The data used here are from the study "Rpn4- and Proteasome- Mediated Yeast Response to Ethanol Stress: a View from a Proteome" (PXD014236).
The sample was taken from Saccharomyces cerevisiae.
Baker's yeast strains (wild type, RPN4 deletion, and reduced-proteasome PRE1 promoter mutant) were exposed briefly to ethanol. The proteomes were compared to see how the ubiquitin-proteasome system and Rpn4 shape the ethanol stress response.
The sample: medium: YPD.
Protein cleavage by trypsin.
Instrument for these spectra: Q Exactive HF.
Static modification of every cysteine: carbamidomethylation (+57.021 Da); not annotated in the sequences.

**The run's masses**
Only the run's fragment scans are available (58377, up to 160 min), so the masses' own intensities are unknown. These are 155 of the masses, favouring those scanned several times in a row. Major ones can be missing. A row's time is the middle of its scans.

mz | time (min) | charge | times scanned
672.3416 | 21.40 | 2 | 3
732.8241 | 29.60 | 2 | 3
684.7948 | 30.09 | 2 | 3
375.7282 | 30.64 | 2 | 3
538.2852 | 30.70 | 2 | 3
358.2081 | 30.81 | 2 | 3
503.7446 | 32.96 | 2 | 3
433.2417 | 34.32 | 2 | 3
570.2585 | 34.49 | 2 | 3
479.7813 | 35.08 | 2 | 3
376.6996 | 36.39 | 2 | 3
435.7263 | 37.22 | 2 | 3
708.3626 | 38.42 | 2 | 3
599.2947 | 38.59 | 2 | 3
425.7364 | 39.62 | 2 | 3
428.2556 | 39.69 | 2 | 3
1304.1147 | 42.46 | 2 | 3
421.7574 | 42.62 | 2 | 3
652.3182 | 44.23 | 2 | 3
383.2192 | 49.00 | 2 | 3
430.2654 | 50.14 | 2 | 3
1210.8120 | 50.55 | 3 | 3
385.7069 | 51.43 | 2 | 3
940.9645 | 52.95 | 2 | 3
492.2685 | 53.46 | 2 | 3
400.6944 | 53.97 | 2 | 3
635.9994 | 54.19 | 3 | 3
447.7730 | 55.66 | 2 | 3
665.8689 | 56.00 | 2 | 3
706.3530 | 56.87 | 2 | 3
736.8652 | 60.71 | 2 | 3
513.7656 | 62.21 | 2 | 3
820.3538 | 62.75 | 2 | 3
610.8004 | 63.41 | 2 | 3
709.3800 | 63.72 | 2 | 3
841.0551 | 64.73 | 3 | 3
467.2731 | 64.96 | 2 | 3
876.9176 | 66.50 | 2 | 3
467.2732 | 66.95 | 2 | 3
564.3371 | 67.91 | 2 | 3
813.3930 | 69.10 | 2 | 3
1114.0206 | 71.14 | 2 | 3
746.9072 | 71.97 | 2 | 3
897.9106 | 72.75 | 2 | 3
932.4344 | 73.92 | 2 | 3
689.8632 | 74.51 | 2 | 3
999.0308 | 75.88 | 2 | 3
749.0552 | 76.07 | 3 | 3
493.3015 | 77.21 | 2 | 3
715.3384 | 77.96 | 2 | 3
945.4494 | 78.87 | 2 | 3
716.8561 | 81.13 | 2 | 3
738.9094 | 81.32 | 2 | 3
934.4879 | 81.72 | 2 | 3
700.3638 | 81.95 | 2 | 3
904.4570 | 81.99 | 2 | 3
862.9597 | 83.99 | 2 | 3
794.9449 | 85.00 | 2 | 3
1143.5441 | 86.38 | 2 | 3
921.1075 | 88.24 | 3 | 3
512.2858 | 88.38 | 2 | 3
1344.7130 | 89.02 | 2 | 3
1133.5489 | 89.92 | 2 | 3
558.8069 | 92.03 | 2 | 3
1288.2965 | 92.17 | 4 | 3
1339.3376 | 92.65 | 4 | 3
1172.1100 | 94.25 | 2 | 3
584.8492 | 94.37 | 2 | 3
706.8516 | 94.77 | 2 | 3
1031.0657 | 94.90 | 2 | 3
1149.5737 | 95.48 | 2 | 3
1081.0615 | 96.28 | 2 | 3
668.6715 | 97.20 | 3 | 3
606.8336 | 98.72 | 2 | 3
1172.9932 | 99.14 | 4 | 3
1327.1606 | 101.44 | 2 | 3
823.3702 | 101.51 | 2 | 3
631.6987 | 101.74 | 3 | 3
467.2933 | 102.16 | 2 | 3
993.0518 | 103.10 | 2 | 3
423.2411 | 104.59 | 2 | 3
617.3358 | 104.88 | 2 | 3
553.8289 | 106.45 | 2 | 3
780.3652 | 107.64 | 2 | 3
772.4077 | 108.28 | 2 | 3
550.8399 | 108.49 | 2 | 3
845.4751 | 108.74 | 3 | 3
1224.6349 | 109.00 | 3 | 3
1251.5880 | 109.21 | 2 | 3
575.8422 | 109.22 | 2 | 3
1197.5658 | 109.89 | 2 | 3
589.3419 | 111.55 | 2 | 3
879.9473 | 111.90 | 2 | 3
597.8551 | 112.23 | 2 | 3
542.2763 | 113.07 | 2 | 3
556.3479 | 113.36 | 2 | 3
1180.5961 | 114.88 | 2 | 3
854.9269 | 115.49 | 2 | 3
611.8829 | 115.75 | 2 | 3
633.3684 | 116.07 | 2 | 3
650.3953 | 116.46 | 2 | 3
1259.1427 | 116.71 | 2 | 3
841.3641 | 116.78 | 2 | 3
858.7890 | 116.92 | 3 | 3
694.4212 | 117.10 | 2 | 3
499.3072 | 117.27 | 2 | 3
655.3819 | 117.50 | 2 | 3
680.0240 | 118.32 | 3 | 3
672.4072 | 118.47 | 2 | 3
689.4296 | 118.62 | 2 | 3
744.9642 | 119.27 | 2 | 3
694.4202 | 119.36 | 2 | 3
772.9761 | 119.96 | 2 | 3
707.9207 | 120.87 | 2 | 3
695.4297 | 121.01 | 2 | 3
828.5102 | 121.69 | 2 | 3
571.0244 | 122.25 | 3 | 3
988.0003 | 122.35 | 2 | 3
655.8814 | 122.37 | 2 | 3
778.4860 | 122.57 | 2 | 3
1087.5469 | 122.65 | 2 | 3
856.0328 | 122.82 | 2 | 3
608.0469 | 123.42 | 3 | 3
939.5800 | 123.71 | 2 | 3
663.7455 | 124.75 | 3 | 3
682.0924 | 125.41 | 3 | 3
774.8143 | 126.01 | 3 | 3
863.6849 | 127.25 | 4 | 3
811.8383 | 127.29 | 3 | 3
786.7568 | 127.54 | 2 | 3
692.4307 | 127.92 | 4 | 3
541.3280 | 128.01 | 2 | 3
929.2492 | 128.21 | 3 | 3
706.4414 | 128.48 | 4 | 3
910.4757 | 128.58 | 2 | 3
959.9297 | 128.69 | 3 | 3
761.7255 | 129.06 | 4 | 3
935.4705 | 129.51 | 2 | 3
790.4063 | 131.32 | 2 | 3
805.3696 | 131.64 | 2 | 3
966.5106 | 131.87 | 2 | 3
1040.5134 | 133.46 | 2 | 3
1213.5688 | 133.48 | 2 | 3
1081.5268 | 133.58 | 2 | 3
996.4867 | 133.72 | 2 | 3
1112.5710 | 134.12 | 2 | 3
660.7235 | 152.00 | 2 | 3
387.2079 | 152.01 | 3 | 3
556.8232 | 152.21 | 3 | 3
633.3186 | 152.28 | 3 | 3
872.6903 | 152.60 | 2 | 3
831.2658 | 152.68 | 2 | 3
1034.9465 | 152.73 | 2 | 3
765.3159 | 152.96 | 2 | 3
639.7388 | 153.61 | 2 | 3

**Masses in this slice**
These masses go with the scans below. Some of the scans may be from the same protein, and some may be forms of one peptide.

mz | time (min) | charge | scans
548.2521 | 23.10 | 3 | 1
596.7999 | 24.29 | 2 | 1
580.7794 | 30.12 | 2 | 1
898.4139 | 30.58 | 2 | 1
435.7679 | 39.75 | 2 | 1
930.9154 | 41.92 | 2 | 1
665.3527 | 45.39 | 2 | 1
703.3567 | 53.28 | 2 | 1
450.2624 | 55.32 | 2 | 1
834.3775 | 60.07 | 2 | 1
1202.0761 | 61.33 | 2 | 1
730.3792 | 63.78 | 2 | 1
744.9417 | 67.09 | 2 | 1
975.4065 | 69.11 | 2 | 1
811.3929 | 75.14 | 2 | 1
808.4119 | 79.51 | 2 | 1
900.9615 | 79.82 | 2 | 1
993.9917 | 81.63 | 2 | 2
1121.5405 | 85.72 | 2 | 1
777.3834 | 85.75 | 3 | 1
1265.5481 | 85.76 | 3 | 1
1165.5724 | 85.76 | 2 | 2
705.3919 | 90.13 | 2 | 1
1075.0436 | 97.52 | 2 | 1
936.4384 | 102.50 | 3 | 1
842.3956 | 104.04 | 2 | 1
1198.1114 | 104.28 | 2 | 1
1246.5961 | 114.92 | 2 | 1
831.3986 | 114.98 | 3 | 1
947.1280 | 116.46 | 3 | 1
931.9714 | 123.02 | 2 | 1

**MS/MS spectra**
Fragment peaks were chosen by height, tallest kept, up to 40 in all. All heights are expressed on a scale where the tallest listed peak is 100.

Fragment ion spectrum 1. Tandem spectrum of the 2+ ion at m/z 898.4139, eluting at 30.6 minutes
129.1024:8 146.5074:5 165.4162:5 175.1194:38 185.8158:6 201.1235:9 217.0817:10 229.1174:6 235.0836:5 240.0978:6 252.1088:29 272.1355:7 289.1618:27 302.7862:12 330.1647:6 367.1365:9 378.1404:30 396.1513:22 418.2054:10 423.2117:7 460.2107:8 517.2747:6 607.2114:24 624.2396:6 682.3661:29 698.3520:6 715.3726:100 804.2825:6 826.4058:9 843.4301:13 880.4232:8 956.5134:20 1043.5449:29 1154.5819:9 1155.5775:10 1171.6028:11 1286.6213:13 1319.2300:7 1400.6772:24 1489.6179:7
Peak identities:
175.1194	y1
289.1618	y2
418.2054	y3
517.2747	y4
715.3726	y6
843.4301	y7
956.5134	y8
1043.5449	y9
1171.6028	y10
1286.6213	y11
1400.6772	y12
396.1513	b3
272.1355	y2-NH3
698.3520	y6-NH3
826.4058	y7-NH3
1154.5819	y10-NH3
378.1404	b3-H2O
607.2114	b5-H2O
201.1235	SL internal
229.1174	VE internal
252.1088	HN internal
330.1647	TVE internal
367.1365	HND internal
1155.5775	y10-NH3+i
Candidate sequences: {"EEHNDQSLQPTVENR": "very strong, 99%"}
From: Transcription factor SPN1 (SPN1, Q06505)

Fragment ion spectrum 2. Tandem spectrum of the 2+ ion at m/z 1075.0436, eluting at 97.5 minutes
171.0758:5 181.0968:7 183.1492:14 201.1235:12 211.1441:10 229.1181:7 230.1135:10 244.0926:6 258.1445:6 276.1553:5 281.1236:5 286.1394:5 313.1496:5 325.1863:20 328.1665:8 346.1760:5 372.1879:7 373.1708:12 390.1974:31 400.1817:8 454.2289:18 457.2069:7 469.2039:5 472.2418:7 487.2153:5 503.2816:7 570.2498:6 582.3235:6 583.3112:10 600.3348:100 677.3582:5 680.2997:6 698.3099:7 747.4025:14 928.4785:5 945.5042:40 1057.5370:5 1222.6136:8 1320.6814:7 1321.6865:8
Peak identities:
276.1553	y2
390.1974	y3
503.2816	y4
600.3348	y5
747.4025	y6
945.5042	y8
1320.6814	y11
229.1181	b2
286.1394	b3
400.1817	b5
487.2153	b6
928.4785	b10
372.1879	y3-H2O
373.1708	y3-NH3
582.3235	y5-H2O
583.3112	y5-NH3
469.2039	b6-H2O
570.2498	b7-H2O
698.3099	b8-H2O
1057.5370	b11-H2O
201.1235	a2
258.1445	a3
183.1492	PI-CO internal
211.1441	PI internal
230.1135	TQ internal
244.0926	NE internal
325.1863	PIN internal
328.1665	PTF-H2O internal
346.1760	PTF internal
454.2289	PINE internal
1321.6865	y11+i
Candidate sequences: {"DLGGGSTQIVFEPTFPINEK": "very strong, 99%"}
From: Guanosine-diphosphatase (GDA1, P32621)

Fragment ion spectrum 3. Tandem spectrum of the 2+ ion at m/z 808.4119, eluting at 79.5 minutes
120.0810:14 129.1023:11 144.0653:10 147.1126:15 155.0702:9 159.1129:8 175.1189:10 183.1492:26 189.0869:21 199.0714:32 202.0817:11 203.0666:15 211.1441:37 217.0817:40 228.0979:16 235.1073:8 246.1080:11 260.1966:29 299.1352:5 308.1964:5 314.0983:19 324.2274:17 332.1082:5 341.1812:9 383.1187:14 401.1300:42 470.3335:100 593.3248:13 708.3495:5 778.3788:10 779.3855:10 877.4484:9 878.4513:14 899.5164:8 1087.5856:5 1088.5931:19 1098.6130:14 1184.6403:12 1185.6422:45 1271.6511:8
Peak identities:
147.1126	y1
260.1966	y2
470.3335	y4
899.5164	y8
1098.6130	y11
217.0817	b2
332.1082	b3
129.1023	y1-H2O
199.0714	b2-H2O
314.0983	b3-H2O
401.1300	b4-H2O
189.0869	a2
183.1492	PL-CO internal
202.0817	NS internal
203.0666	DS internal
211.1441	PL internal
324.2274	PLL internal
Candidate sequences: {"DTDSVGAANSLDPLLK": "strong, 90%"}
From: Guanosine-diphosphatase (GDA1, P32621)

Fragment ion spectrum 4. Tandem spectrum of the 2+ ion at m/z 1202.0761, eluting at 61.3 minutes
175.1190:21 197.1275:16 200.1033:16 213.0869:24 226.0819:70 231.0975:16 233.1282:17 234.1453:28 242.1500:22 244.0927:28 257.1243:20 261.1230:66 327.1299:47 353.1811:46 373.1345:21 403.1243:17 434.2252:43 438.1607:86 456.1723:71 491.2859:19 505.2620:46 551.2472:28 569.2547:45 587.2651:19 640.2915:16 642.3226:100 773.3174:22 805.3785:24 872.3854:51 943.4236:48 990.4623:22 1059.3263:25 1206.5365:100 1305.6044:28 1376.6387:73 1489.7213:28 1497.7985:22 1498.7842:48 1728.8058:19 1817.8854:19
Peak identities:
234.1453	y2
434.2252	y4
505.2620	y5
642.3226	y6
805.3785	y7
990.4623	y9
1206.5365	y11
1305.6044	y12
1376.6387	y13
1489.7213	y14
244.0927	b2
373.1345	b3
587.2651	b5
1728.8058	y16-NH3
226.0819	b2-H2O
456.1723	b4-H2O
569.2547	b5-H2O
640.2915	b6-H2O
200.1033	AQ internal
213.0869	ET-H2O internal
231.0975	ET internal
242.1500	QL internal
257.1243	QQ internal
Candidate sequences: {"ENETLAQQLAVSEANYHAAESK": "very strong, 99%"}
From: EH domain-containing and endocytosis protein 1 (EDE1, P34216)

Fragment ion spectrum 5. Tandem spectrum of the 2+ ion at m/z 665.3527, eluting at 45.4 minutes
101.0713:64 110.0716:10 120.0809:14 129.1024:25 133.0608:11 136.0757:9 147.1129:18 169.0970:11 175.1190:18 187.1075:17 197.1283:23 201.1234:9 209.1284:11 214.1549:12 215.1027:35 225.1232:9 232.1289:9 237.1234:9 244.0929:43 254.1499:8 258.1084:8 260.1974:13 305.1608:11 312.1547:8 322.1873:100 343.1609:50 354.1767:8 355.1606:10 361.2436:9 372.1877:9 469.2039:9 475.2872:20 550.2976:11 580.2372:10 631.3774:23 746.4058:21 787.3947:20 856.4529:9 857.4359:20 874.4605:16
Peak identities:
147.1129	y1
260.1974	y2
361.2436	y3
475.2872	y4
631.3774	y6
746.4058	y7
874.4605	y8
215.1027	b2
343.1609	b3
129.1024	y1-H2O
856.4529	y8-H2O
857.4359	y8-NH3
187.1075	a2
372.1877	GVNT internal
101.0713	imm(Q)
Candidate sequences: {"VDQIQDGVNTIK": "very strong, 99%"}
From: Probable family 17 glucosidase SCW4 (SCW4, P53334)

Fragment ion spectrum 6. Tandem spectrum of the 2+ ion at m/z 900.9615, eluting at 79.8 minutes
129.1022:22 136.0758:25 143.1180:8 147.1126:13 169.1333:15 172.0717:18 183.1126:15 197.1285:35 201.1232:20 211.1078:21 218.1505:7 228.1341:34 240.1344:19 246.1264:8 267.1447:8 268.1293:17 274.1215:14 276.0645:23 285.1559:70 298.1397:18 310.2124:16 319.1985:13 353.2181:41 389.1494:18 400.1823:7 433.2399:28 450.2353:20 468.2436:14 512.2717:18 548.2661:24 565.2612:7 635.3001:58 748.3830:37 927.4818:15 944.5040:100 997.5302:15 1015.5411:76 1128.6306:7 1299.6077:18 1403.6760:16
Peak identities:
147.1126	y1
218.1505	y2
319.1985	y3
433.2399	y4
548.2661	y5
635.3001	y6
748.3830	y7
944.5040	y9
1015.5411	y10
1128.6306	y11
1403.6760	y13
228.1341	b2
285.1559	b3
129.1022	y1-H2O
201.1232	y2-NH3
927.4818	y9-NH3
997.5302	y10-H2O
211.1078	b2-NH3
267.1447	b3-H2O
268.1293	b3-NH3
169.1333	PV-CO internal
172.0717	NG internal
197.1285	PV internal
246.1264	CI-CO internal
274.1215	CI internal
276.0645	DC internal
310.2124	PVL internal
389.1494	LDC internal
400.1823	NGLD internal
512.2717	PVLSD internal
Candidate sequences: {"LNGLDCIAPVLSDNTAK": "very strong, 99%"}
From: Hsp70 nucleotide exchange factor FES1 (FES1, P38260)

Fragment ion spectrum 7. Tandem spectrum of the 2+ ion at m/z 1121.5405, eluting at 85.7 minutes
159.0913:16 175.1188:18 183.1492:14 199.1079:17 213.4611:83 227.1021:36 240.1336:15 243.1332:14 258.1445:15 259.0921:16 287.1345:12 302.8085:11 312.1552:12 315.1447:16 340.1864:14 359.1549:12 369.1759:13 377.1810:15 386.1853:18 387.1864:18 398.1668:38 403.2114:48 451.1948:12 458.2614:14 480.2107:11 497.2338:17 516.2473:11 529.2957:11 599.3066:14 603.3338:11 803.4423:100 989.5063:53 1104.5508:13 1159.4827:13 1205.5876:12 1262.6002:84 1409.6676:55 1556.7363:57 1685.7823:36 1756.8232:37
Peak identities: none
Candidate sequences: no peptide assigned

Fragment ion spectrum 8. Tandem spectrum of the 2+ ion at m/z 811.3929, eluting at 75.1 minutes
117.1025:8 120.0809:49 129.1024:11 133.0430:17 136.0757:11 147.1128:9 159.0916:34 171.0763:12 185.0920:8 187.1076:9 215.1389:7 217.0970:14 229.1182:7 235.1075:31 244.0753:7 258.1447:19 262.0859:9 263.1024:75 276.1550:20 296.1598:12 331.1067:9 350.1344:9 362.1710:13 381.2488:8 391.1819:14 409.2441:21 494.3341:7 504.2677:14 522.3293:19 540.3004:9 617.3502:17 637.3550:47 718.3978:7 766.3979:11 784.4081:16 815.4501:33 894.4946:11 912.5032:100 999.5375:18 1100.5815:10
Peak identities:
147.1128	y1
276.1550	y2
391.1819	y3
504.2677	y4
617.3502	y5
718.3978	y6
815.4501	y7
912.5032	y8
999.5375	y9
1100.5815	y10
263.1024	b2
362.1710	b3
129.1024	y1-H2O
258.1447	y2-H2O
894.4946	y8-H2O
235.1075	a2
185.0920	SP internal
215.1389	TL internal
229.1182	LD internal
244.0753	CT-H2O internal
262.0859	CT internal
296.1598	PPT internal
409.2441	PPTL internal
522.3293	PPTLL internal
540.3004	PTLLD internal
637.3550	PPTLLD internal
120.0809	imm(F)
133.0430	imm(C(cam))
Candidate sequences: {"FDVCTSPPTLLDEK": "very strong, 99%"}
From: Guanosine-diphosphatase (GDA1, P32621)

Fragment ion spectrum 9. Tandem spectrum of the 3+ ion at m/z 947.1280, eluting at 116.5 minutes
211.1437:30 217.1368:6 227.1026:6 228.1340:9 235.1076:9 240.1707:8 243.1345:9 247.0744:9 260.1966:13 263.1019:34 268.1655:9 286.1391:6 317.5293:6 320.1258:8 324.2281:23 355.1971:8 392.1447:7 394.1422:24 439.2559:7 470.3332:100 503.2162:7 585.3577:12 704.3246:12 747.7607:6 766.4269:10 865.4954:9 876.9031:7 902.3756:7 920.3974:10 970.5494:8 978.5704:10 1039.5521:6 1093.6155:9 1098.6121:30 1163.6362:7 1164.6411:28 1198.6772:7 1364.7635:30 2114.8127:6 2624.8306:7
Compared with scan 3, the neutral mass is about 1223.55 Da heavier. The peaks in common include that scan's y2, y4 and y11.
Peak identities:
260.1966	y2
470.3332	y4
585.3577	y5
970.5494	y9
1098.6121	y11
263.1019	b2
394.1422	b3
235.1076	a2
211.1437	PL internal
227.1026	EP internal
228.1340	VGA internal
243.1345	LE internal
247.0744	DM internal
268.1655	PGL internal
324.2281	PLL internal
355.1971	PGLS internal
439.2559	LDPL internal
Candidate sequences: {"FDMLEPGLSSFDTDSVGAANSLDPLLK": "strong, 90%"}
From: Guanosine-diphosphatase (GDA1, P32621)

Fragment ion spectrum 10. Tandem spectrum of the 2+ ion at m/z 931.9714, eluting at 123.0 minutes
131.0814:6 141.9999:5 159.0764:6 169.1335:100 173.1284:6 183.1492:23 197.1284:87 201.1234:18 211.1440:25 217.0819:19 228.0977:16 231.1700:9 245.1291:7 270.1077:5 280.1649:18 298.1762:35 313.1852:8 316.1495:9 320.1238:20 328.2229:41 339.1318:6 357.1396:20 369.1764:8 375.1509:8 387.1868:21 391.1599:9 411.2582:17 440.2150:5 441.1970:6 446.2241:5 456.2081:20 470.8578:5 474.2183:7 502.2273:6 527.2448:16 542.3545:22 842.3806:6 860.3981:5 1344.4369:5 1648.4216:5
Peak identities:
231.1700	y2
328.2229	y3
159.0764	b2
375.1509	b4
474.2183	b5
860.3981	b9
228.0977	b3-H2O
357.1396	b4-H2O
456.2081	b5-H2O
527.2448	b6-H2O
842.3806	b9-H2O
131.0814	a2
446.2241	a5
313.1852	LAQ internal
316.1495	SEV internal
387.1868	ASEV internal
Candidate sequences: {"SASEVASDLAQLTDFPVI": "strong, 90%"}
From: Probable family 17 glucosidase SCW4 (SCW4, P53334)

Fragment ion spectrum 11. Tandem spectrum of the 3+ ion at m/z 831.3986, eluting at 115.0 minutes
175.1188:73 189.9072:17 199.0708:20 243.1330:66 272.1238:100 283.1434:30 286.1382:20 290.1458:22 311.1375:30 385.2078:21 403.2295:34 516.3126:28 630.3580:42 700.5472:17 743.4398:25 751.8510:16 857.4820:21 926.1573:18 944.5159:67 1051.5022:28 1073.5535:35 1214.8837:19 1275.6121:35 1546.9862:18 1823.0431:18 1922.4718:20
Peak identities:
175.1188	y1
290.1458	y2
403.2295	y3
516.3126	y4
630.3580	y5
743.4398	y6
857.4820	y7
944.5159	y8
1073.5535	y9
1275.6121	y11
272.1238	b3
385.2078	b4
243.1330	IE internal
Candidate sequences: {"DGVIESTIECLSDESNLNIIDR": "very strong, 99%"}
From: Hsp70 nucleotide exchange factor FES1 (FES1, P38260)

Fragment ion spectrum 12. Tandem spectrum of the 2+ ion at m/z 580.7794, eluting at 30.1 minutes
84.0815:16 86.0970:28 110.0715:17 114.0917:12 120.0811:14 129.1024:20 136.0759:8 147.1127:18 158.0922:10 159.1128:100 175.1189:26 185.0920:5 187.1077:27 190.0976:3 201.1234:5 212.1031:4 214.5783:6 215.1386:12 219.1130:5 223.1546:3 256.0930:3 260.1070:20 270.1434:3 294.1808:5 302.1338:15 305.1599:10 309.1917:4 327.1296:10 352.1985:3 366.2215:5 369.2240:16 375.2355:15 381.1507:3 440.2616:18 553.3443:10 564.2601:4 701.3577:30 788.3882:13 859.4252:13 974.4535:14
Peak identities:
175.1189	y1
375.2355	y3
701.3577	y6
788.3882	y7
859.4252	y8
974.4535	y9
187.1077	b2
302.1338	b3
158.0922	y1-NH3
159.1128	a2
185.0920	SP internal
201.1234	VT internal
212.1031	PN internal
327.1296	PND internal
Candidate sequences: {"SVDASPNDVTR": "very strong, 99%"}
From: Exosome complex component CSL4 (CSL4, P53859)

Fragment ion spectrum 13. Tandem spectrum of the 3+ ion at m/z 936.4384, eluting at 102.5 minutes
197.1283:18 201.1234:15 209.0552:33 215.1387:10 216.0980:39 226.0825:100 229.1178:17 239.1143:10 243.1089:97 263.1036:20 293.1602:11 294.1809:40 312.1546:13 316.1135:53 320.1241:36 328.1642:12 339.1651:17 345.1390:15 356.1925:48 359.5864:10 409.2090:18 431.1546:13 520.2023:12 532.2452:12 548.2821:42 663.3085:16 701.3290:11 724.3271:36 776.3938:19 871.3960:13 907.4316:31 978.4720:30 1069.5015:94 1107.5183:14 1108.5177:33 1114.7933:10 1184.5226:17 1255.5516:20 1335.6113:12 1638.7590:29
Peak identities:
548.2821	y4
663.3085	y5
776.3938	y6
907.4316	y7
978.4720	y8
1107.5183	y9
1335.6113	y11
243.1089	b2
356.1925	b3
226.0825	b2-NH3
339.1651	b3-NH3
345.1390	TNE internal
Candidate sequences: {"NQLTNEIDEISNTDIEAMLDHTYK": "strong, 90%"}
From: Pentafunctional AROM polypeptide (ARO1, P08566)

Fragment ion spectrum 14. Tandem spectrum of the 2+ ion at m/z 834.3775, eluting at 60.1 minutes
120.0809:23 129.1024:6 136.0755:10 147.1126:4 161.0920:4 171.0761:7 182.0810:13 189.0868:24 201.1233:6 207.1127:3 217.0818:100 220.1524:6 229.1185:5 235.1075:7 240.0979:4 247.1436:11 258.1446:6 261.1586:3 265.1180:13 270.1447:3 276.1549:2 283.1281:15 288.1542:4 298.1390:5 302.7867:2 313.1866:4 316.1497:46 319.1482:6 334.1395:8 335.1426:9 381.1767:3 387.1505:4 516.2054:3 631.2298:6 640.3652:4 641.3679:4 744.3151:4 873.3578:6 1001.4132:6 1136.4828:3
Peak identities:
147.1126	y1
276.1549	y2
516.2054	b4
631.2298	b5
744.3151	b6
873.3578	b7
1001.4132	b8
129.1024	y1-H2O
258.1446	y2-H2O
136.0755	imm(Y)
Candidate sequences: {"RDEDDLEQYLDEK": "strong, 90%"}
From: Transcription factor SPN1 (SPN1, Q06505)

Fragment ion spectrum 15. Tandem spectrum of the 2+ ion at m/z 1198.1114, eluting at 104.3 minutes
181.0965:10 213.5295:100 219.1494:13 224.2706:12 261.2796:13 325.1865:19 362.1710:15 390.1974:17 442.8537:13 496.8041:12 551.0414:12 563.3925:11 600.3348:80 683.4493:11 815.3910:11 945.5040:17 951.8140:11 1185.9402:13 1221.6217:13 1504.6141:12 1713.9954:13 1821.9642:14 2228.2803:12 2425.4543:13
Relative to scan 2, this peptide measures about 246.14 Da heavier. The peaks in common include that scan's y3, y5 and y8.
Peak identities:
390.1974	y3
600.3348	y5
945.5040	y8
1221.6217	y10
362.1710	b3
219.1494	a2
325.1865	PIN internal
Candidate sequences: {"VFDLGGGSTQIVFEPTFPINEK": "weak, 60%"}
From: Guanosine-diphosphatase (GDA1, P32621), if the peptide is right

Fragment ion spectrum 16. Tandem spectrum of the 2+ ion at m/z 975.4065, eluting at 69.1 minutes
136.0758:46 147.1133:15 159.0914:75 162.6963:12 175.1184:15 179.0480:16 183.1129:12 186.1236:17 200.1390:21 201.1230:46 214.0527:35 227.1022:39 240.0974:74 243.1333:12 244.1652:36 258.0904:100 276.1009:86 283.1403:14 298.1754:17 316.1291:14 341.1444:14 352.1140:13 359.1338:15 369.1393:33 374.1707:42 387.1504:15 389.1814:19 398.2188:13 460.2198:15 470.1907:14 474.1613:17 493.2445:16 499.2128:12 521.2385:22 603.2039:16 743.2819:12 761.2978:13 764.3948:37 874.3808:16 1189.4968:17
Peak identities:
276.1009	y2
761.2978	b7
874.3808	b8
1189.4968	b10
258.0904	y2-H2O
499.2128	b5-H2O
743.2819	b7-H2O
369.1393	EEQ-H2O internal
387.1504	EEQ internal
159.0914	imm(W)
Candidate sequences: {"TDGKDEDLWEEQEVCP": "strong, 90%"}
From: Uncharacterized protein YGR017W (YGR017W, P53210)

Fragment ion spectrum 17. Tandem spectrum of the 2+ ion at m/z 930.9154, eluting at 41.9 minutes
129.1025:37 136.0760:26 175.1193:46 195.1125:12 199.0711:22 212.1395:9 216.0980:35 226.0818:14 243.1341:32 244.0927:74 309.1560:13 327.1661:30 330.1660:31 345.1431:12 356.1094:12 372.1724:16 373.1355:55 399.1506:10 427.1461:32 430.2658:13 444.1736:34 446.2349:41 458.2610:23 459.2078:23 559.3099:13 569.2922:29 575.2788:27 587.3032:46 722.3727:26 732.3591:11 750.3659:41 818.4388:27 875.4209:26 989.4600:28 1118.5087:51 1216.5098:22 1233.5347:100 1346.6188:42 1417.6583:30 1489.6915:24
Peak identities:
175.1193	y1
446.2349	y4
575.2788	y5
875.4209	y8
989.4600	y9
1118.5087	y10
1233.5347	y11
1346.6188	y12
1417.6583	y13
244.0927	b2
373.1355	b3
444.1736	b4
1216.5098	y11-NH3
226.0818	b2-H2O
356.1094	b3-NH3
427.1461	b4-NH3
216.0980	a2
345.1431	a3
Candidate sequences: {"NEEAAIDENSNVEAAER": "very strong, 99%"}
From: Transcription factor SPN1 (SPN1, Q06505)

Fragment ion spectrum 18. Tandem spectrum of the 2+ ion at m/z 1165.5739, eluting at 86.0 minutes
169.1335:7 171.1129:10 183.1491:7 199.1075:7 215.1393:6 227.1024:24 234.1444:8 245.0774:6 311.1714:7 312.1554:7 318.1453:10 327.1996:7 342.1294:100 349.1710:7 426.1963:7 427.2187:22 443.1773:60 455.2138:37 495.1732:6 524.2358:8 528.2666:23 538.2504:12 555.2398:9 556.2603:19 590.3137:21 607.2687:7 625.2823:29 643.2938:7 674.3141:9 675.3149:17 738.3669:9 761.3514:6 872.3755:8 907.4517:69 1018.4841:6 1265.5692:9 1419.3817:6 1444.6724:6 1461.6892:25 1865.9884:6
Peak identities:
234.1444	y2
349.1710	y3
590.3137	y5
907.4517	y8
1265.5692	y11
1461.6892	y13
199.1075	b2
443.1773	b4
556.2603	b5
643.2938	b6
1018.4841	y9-H2O
538.2504	b5-H2O
625.2823	b6-H2O
738.3669	b7-H2O
171.1129	a2
528.2666	a5
227.1024	PE internal
245.0774	ED internal
311.1714	PVN internal
318.1453	PGY internal
342.1294	PED internal
426.1963	PVND internal
455.2138	PEDI internal
555.2398	PVNDE internal
674.3141	PGYLQD internal
Candidate sequences: {"TPEDISILPVNDEPGYLQDSK": "very strong, 99%"}
From: Guanosine-diphosphatase (GDA1, P32621)

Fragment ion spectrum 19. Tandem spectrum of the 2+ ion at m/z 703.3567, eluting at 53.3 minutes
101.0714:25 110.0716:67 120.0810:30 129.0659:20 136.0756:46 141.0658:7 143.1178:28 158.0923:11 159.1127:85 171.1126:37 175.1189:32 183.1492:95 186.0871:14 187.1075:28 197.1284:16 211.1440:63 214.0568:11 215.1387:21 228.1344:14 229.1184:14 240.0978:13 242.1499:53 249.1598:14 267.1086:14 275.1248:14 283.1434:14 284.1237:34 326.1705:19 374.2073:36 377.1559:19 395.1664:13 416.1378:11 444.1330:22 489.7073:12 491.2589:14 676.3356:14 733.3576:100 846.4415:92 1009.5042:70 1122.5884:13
Peak identities:
175.1189	y1
491.2589	y5
676.3356	y7
733.3576	y8
846.4415	y9
1009.5042	y10
1122.5884	y11
284.1237	b3
158.0923	y1-NH3
326.1705	DPL internal
374.2073	PLY internal
136.0756	imm(Y)
Candidate sequences: {"ADPLYLGNAGTASR": "very strong, 99%"}
From: Pentafunctional AROM polypeptide (ARO1, P08566)

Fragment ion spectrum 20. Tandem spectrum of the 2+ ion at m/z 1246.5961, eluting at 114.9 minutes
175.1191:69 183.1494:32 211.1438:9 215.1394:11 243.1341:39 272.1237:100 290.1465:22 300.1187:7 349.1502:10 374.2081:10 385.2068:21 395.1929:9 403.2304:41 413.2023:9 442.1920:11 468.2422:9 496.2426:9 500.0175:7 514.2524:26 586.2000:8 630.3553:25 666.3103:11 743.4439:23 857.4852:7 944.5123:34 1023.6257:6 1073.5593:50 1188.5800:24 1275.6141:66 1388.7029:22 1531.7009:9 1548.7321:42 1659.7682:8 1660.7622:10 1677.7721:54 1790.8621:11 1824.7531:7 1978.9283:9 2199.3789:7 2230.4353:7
The same neutral mass as scan 11, in a different charge state and at about the same time. Shared peaks include scan 11's y2, y3, y5, y6, y7, y8, y9 and y11.
Peak identities:
175.1191	y1
290.1465	y2
403.2304	y3
630.3553	y5
743.4439	y6
857.4852	y7
944.5123	y8
1073.5593	y9
1188.5800	y10
1275.6141	y11
1388.7029	y12
1548.7321	y13
1677.7721	y14
1790.8621	y15
1978.9283	y17
272.1237	b3
385.2068	b4
514.2524	b5
1531.7009	y13-NH3
1659.7682	y14-H2O
1660.7622	y14-NH3
496.2426	b5-H2O
215.1394	TI internal
243.1341	IE internal
Candidate sequences: {"DGVIESTIECLSDESNLNIIDR": "very strong, 99%"}
From: Hsp70 nucleotide exchange factor FES1 (FES1, P38260)

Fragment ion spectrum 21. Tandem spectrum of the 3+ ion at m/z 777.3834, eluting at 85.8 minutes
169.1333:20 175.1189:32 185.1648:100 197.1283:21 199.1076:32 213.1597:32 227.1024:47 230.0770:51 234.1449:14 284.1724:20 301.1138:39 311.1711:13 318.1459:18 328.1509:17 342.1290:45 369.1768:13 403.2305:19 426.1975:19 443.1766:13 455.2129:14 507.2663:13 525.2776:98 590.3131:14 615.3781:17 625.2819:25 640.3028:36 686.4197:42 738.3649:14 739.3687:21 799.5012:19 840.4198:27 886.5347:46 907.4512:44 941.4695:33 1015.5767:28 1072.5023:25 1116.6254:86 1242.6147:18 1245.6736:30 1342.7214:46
The same neutral mass as scan 18, in a different charge state and at about the same time. Shared peaks include that scan's b2, b4, y2, y5 and y8.
Peak identities:
234.1449	y2
590.3131	y5
907.4512	y8
199.1076	b2
328.1509	b3
443.1766	b4
625.2819	b6-H2O
738.3649	b7-H2O
Candidate sequences: {"TPEDISILPVNDEPGYLQDSK": "strong, 90%"}
From: Guanosine-diphosphatase (GDA1, P32621)

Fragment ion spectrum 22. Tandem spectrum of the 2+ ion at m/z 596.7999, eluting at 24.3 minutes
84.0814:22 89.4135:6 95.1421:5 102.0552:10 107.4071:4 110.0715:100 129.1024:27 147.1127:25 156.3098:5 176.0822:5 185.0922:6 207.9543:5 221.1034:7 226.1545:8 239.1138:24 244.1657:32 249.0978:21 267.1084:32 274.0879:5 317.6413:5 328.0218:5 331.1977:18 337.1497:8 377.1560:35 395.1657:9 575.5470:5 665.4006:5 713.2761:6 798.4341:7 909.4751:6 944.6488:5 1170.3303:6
Peak identities:
147.1127	y1
244.1657	y2
331.1977	y3
798.4341	y7
267.1084	b2
395.1657	b3
129.1024	y1-H2O
226.1545	y2-H2O
909.4751	y8-NH3
249.0978	b2-H2O
377.1560	b3-H2O
239.1138	a2
185.0922	SP internal
84.0814	imm(K-NH3)
102.0552	imm(E)
110.0715	imm(H)
Candidate sequences: {"HEQPQIESPK": "strong, 90%"}
From: Cytosolic Fe-S cluster assembly factor CFD1 (CFD1, P40558)

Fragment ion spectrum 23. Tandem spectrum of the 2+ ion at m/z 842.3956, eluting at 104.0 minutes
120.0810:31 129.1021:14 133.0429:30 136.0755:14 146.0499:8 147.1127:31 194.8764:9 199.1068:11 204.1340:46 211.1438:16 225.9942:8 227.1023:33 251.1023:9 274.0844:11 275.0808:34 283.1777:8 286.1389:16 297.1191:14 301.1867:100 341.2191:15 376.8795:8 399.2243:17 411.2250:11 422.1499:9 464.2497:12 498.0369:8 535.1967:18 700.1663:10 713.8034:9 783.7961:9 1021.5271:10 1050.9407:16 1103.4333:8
Peak identities:
147.1127	y1
204.1340	y2
301.1867	y3
464.2497	y4
1021.5271	y9
274.0844	b2
535.1967	b4
129.1021	y1-H2O
283.1777	y3-H2O
199.1068	PE-CO internal
227.1023	PE internal
275.0808	CN internal
411.2250	PEIA internal
422.1499	CNF internal
120.0810	imm(F)
133.0429	imm(C(cam))
136.0755	imm(Y)
Candidate sequences: {"(ac)-ACNFQFPEIAYPGK": "very strong, 99%"}
From: Exosome complex component CSL4 (CSL4, P53859)

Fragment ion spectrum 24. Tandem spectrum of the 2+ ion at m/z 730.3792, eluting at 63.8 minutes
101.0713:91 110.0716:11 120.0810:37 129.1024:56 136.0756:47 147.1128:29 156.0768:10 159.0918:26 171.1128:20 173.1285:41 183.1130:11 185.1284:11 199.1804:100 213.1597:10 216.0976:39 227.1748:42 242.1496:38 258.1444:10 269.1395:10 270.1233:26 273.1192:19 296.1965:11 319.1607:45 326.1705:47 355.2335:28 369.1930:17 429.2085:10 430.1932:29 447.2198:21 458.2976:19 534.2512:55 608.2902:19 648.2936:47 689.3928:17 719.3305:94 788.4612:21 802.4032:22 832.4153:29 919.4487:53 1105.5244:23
Peak identities:
147.1128	y1
319.1607	y3
447.2198	y4
534.2512	y5
648.2936	y6
719.3305	y7
832.4153	y8
919.4487	y9
1105.5244	y10
227.1748	b2
355.2335	b3
129.1024	y1-H2O
429.2085	y4-H2O
430.1932	y4-NH3
608.2902	y11-H2O^2
199.1804	a2
185.1284	IA internal
216.0976	SQ internal
242.1496	LQ internal
273.1192	ANS internal
101.0713	imm(Q)
159.0918	imm(W)
Candidate sequences: {"LLQWSIANSQGDK": "very strong, 99%"}
From: Hsp70 nucleotide exchange factor FES1 (FES1, P38260)

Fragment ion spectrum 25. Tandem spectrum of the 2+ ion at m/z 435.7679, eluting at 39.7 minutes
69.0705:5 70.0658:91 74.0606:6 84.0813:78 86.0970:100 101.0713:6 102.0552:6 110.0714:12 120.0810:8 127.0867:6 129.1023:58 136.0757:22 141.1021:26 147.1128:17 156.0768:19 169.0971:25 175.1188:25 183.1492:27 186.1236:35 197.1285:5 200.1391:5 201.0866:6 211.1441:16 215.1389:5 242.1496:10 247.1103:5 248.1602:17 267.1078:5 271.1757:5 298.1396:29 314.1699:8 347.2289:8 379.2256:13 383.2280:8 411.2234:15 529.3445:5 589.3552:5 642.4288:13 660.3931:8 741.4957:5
Peak identities:
147.1128	y1
248.1602	y2
347.2289	y3
589.3552	y5
660.3931	y6
379.2256	y7^2
211.1441	b2
411.2234	b4
129.1023	y1-H2O
183.1492	a2
383.2280	a4
141.1021	PA-CO internal
169.0971	PA internal
201.0866	AE internal
298.1396	PAE internal
314.1699	AEI internal
70.0658	imm(P)
74.0606	imm(T)
84.0813	imm(K-NH3)
86.0970	imm(L/I)
102.0552	imm(E)
Candidate sequences: {"IPAEIVTK": "very strong, 99%"}
From: Uncharacterized protein YGR017W (YGR017W, P53210)

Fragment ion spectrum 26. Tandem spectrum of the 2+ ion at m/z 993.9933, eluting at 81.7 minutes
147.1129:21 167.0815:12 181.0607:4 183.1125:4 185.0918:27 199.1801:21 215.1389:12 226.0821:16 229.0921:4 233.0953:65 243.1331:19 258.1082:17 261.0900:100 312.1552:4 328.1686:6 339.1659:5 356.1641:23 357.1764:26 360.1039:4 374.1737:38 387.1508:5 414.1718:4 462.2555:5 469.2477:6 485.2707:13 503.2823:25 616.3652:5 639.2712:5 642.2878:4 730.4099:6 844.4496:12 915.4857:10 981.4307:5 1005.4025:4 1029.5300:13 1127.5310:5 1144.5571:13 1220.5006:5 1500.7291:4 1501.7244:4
Peak identities:
147.1129	y1
503.2823	y4
616.3652	y5
730.4099	y6
844.4496	y7
915.4857	y8
1029.5300	y9
1144.5571	y10
1500.7291	y13
261.0900	b2
374.1737	b3
485.2707	y4-H2O
1127.5310	y10-NH3
356.1641	b3-H2O
469.2477	b4-H2O
233.0953	a2
215.1389	IE-CO internal
229.0921	NN internal
243.1331	IE internal
339.1659	IEN-H2O internal
357.1764	IEN internal
414.1718	NANN internal
1501.7244	y13+i
Candidate sequences: {"EMLIENLDNANNIENLK": "very strong, 99%"}
From: Hsp70 nucleotide exchange factor FES1 (FES1, P38260)

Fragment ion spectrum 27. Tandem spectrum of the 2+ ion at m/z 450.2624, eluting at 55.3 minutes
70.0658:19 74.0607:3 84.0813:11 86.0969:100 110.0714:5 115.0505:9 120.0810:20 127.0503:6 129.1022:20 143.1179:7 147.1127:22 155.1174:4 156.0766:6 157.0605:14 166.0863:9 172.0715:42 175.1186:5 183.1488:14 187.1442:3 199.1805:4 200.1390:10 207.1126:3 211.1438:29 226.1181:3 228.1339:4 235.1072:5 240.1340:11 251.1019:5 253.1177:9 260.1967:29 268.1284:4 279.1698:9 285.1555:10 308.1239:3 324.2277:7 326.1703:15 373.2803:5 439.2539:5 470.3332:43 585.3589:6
Peak identities:
147.1127	y1
260.1967	y2
373.2803	y3
470.3332	y4
129.1022	y1-H2O
183.1488	LP-CO internal
200.1390	NL-CO internal
211.1438	LP internal
228.1339	NL internal
324.2277	LPL internal
70.0658	imm(P)
84.0813	imm(K-NH3)
86.0969	imm(L/I)
Candidate sequences: {"SDNLPLIK": "moderate, 65%"}

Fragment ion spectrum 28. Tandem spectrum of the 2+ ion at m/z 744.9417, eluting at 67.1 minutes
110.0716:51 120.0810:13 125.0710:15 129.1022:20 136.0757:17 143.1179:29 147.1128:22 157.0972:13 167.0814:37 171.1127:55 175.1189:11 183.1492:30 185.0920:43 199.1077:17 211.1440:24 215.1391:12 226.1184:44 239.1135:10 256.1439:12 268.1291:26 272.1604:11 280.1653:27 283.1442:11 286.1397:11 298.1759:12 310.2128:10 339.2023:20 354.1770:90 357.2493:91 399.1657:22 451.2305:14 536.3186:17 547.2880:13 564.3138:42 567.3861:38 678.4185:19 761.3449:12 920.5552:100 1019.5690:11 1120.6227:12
Peak identities:
147.1128	y1
357.2493	y3
567.3861	y5
920.5552	y8
171.1127	b2
272.1604	b3
129.1022	y1-H2O
678.4185	y6-NH3
143.1179	a2
268.1291	TPS-H2O internal
280.1653	PSI-H2O internal
286.1397	TPS internal
298.1759	PSI internal
339.2023	IPQ internal
354.1770	PQQ internal
451.2305	PQQP internal
564.3138	PQQPI internal
Candidate sequences: {"VATPSIPQQPIPLK": "very strong, 99%"}
From: EH domain-containing and endocytosis protein 1 (EDE1, P34216)

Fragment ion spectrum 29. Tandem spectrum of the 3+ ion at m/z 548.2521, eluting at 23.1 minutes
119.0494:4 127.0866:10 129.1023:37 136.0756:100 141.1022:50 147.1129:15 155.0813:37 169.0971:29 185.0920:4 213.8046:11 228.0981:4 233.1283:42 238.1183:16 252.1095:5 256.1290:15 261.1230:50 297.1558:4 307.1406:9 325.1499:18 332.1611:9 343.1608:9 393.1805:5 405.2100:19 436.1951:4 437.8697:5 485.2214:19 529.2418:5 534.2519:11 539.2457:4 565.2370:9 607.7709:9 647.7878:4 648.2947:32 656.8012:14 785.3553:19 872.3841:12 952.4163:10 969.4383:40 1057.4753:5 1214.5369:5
Peak identities:
147.1129	y1
405.2100	y4
534.2519	y5
648.2947	y6
785.3553	y7
393.1805	y7^2
872.3841	y8
969.4383	y9
485.2214	y9^2
1214.5369	y12
607.7709	y12^2
437.8697	y13^3
261.1230	b2
332.1611	b3
129.1023	y1-H2O
952.4163	y9-NH3
647.7878	y13-NH3^2
233.1283	a2
127.0866	PG-CO internal
141.1022	PA-CO internal
155.0813	PG internal
169.0971	PA internal
185.0920	SP internal
238.1183	PGT-H2O internal
252.1095	HN internal
256.1290	PGT internal
343.1608	PGTS internal
436.1951	PSHN internal
565.2370	PSHNE internal
136.0756	imm(Y)
Candidate sequences: {"YPAPGTSPSHNEGNSK": "very strong, 99%"}
From: EH domain-containing and endocytosis protein 1 (EDE1, P34216)

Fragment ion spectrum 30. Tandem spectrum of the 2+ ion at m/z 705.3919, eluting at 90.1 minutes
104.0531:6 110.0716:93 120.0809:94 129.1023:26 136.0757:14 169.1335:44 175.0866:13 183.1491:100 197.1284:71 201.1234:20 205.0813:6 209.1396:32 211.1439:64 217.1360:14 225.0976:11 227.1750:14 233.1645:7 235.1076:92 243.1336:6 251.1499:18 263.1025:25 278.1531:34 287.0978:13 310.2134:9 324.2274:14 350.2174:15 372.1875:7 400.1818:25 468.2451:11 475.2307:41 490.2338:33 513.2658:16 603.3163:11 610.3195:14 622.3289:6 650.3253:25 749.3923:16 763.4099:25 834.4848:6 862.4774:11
Peak identities:
475.2307	y4
197.1284	b2
310.2134	b3
169.1335	a2
287.0978	GND internal
324.2274	PIL internal
350.2174	IHV internal
400.1818	LGND internal
610.3195	PILGND internal
110.0716	imm(H)
136.0757	imm(Y)
Candidate sequences: {"VPILGNDIIHVGY": "very weak, 35%"}
From: Pentafunctional AROM polypeptide (ARO1, P08566), if the peptide is right

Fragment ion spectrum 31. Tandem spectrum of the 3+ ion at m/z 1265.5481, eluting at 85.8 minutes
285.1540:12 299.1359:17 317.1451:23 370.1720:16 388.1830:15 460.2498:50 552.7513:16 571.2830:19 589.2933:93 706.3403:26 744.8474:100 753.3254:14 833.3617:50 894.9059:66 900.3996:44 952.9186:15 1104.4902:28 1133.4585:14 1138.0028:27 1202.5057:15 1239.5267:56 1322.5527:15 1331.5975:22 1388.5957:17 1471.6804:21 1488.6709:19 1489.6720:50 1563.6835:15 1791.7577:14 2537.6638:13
Peak identities:
460.2498	y4
589.2933	y5
833.3617	y7
1104.4902	y9
552.7513	y9^2
1488.6709	y13
744.8474	y13^2
894.9059	y16^2
1138.0028	y20^2
1388.5957	y25^2
317.1451	b4
388.1830	b5
571.2830	y5-H2O
1202.5057	y10-NH3
1471.6804	y13-NH3
299.1359	b4-H2O
370.1720	b5-H2O
Candidate sequences: {"SSAAASDNDSIDAISDLEEDANDGLVDRDEDEGVER": "strong, 90%"}
From: GPN-loop GTPase 1 (NPA3, P47122)

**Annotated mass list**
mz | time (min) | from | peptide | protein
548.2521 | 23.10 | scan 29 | YPAPGTSPSHNEGNSK | EDE1
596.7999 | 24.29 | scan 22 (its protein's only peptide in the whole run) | HEQPQIESPK | CFD1 (rests on one peptide)
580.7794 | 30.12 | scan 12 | SVDASPNDVTR | CSL4
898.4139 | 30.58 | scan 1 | EEHNDQSLQPTVENR | SPN1
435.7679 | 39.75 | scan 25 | IPAEIVTK | YGR017W
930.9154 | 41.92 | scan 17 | NEEAAIDENSNVEAAER | SPN1
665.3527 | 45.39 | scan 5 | VDQIQDGVNTIK | SCW4
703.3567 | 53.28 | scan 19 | ADPLYLGNAGTASR | ARO1
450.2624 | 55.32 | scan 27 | SDNLPLIK (uncertain) | -
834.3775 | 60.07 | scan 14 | RDEDDLEQYLDEK | SPN1
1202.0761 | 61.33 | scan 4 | ENETLAQQLAVSEANYHAAESK | EDE1
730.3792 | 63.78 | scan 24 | LLQWSIANSQGDK | FES1
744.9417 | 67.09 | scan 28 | VATPSIPQQPIPLK | EDE1
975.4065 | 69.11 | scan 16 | TDGKDEDLWEEQEVCP | YGR017W
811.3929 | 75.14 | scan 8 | FDVCTSPPTLLDEK | GDA1
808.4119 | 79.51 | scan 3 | DTDSVGAANSLDPLLK | GDA1
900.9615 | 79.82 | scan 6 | LNGLDCIAPVLSDNTAK | FES1
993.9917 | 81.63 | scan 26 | EMLIENLDNANNIENLK | FES1
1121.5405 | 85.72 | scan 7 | unlabelled | -
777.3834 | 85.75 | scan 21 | TPEDISILPVNDEPGYLQDSK | GDA1
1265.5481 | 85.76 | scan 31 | SSAAASDNDSIDAISDLEEDANDGLVDRDEDEGVER | NPA3
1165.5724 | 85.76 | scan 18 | TPEDISILPVNDEPGYLQDSK | GDA1
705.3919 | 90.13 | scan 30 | VPILGNDIIHVGY (only a guess) | ARO1, if the peptide is right
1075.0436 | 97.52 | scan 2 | DLGGGSTQIVFEPTFPINEK | GDA1
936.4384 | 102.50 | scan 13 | NQLTNEIDEISNTDIEAMLDHTYK | ARO1
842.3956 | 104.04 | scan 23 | (ac)-ACNFQFPEIAYPGK | CSL4
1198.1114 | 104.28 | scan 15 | VFDLGGGSTQIVFEPTFPINEK (uncertain) | GDA1, if the peptide is right
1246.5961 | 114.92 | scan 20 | DGVIESTIECLSDESNLNIIDR | FES1
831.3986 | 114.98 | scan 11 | DGVIESTIECLSDESNLNIIDR | FES1
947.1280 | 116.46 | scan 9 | FDMLEPGLSSFDTDSVGAANSLDPLLK | GDA1
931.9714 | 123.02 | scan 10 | SASEVASDLAQLTDFPVI | SCW4

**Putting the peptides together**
- Scans 1, 14 and 17: 3 peptides of Transcription factor SPN1 (SPN1, Q06505). These scans cover residues 63-79, 96-110 and 145-157 of its 410 residues.
- Scans 2, 3, 8, 9, 18 and 21: 5 peptides of Guanosine-diphosphatase (GDA1, P32621). These scans cover residues 47-67, 111-151 and 245-264 of its 518 residues. Scan 15 may belong here too.
- Scans 4, 28 and 29: 3 peptides of EH domain-containing and endocytosis protein 1 (EDE1, P34216). These scans cover residues 675-696, 1173-1188 and 1305-1318 of its 1381 residues.
- Scans 5 and 10: 2 peptides of Probable family 17 glucosidase SCW4 (SCW4, P53334). These scans cover residues 149-166 and 196-207 of its 386 residues.
- Scans 6, 11, 20, 24 and 26: 4 peptides of Hsp70 nucleotide exchange factor FES1 (FES1, P38260). These scans cover residues 4-16, 70-86, 173-189 and 220-241 of its 290 residues.
- Scans 12 and 23: 2 peptides of Exosome complex component CSL4 (CSL4, P53859). These scans cover residues 2-15 and 90-100 of its 292 residues.
- Scans 13 and 19: 2 peptides of Pentafunctional AROM polypeptide (ARO1, P08566). These scans cover residues 226-249 and 491-504 of its 1588 residues. Scan 30 may belong here too.
- Scans 16 and 25: 2 peptides of Uncharacterized protein YGR017W (YGR017W, P53210). These scans cover residues 121-128 and 282-297 of its 297 residues.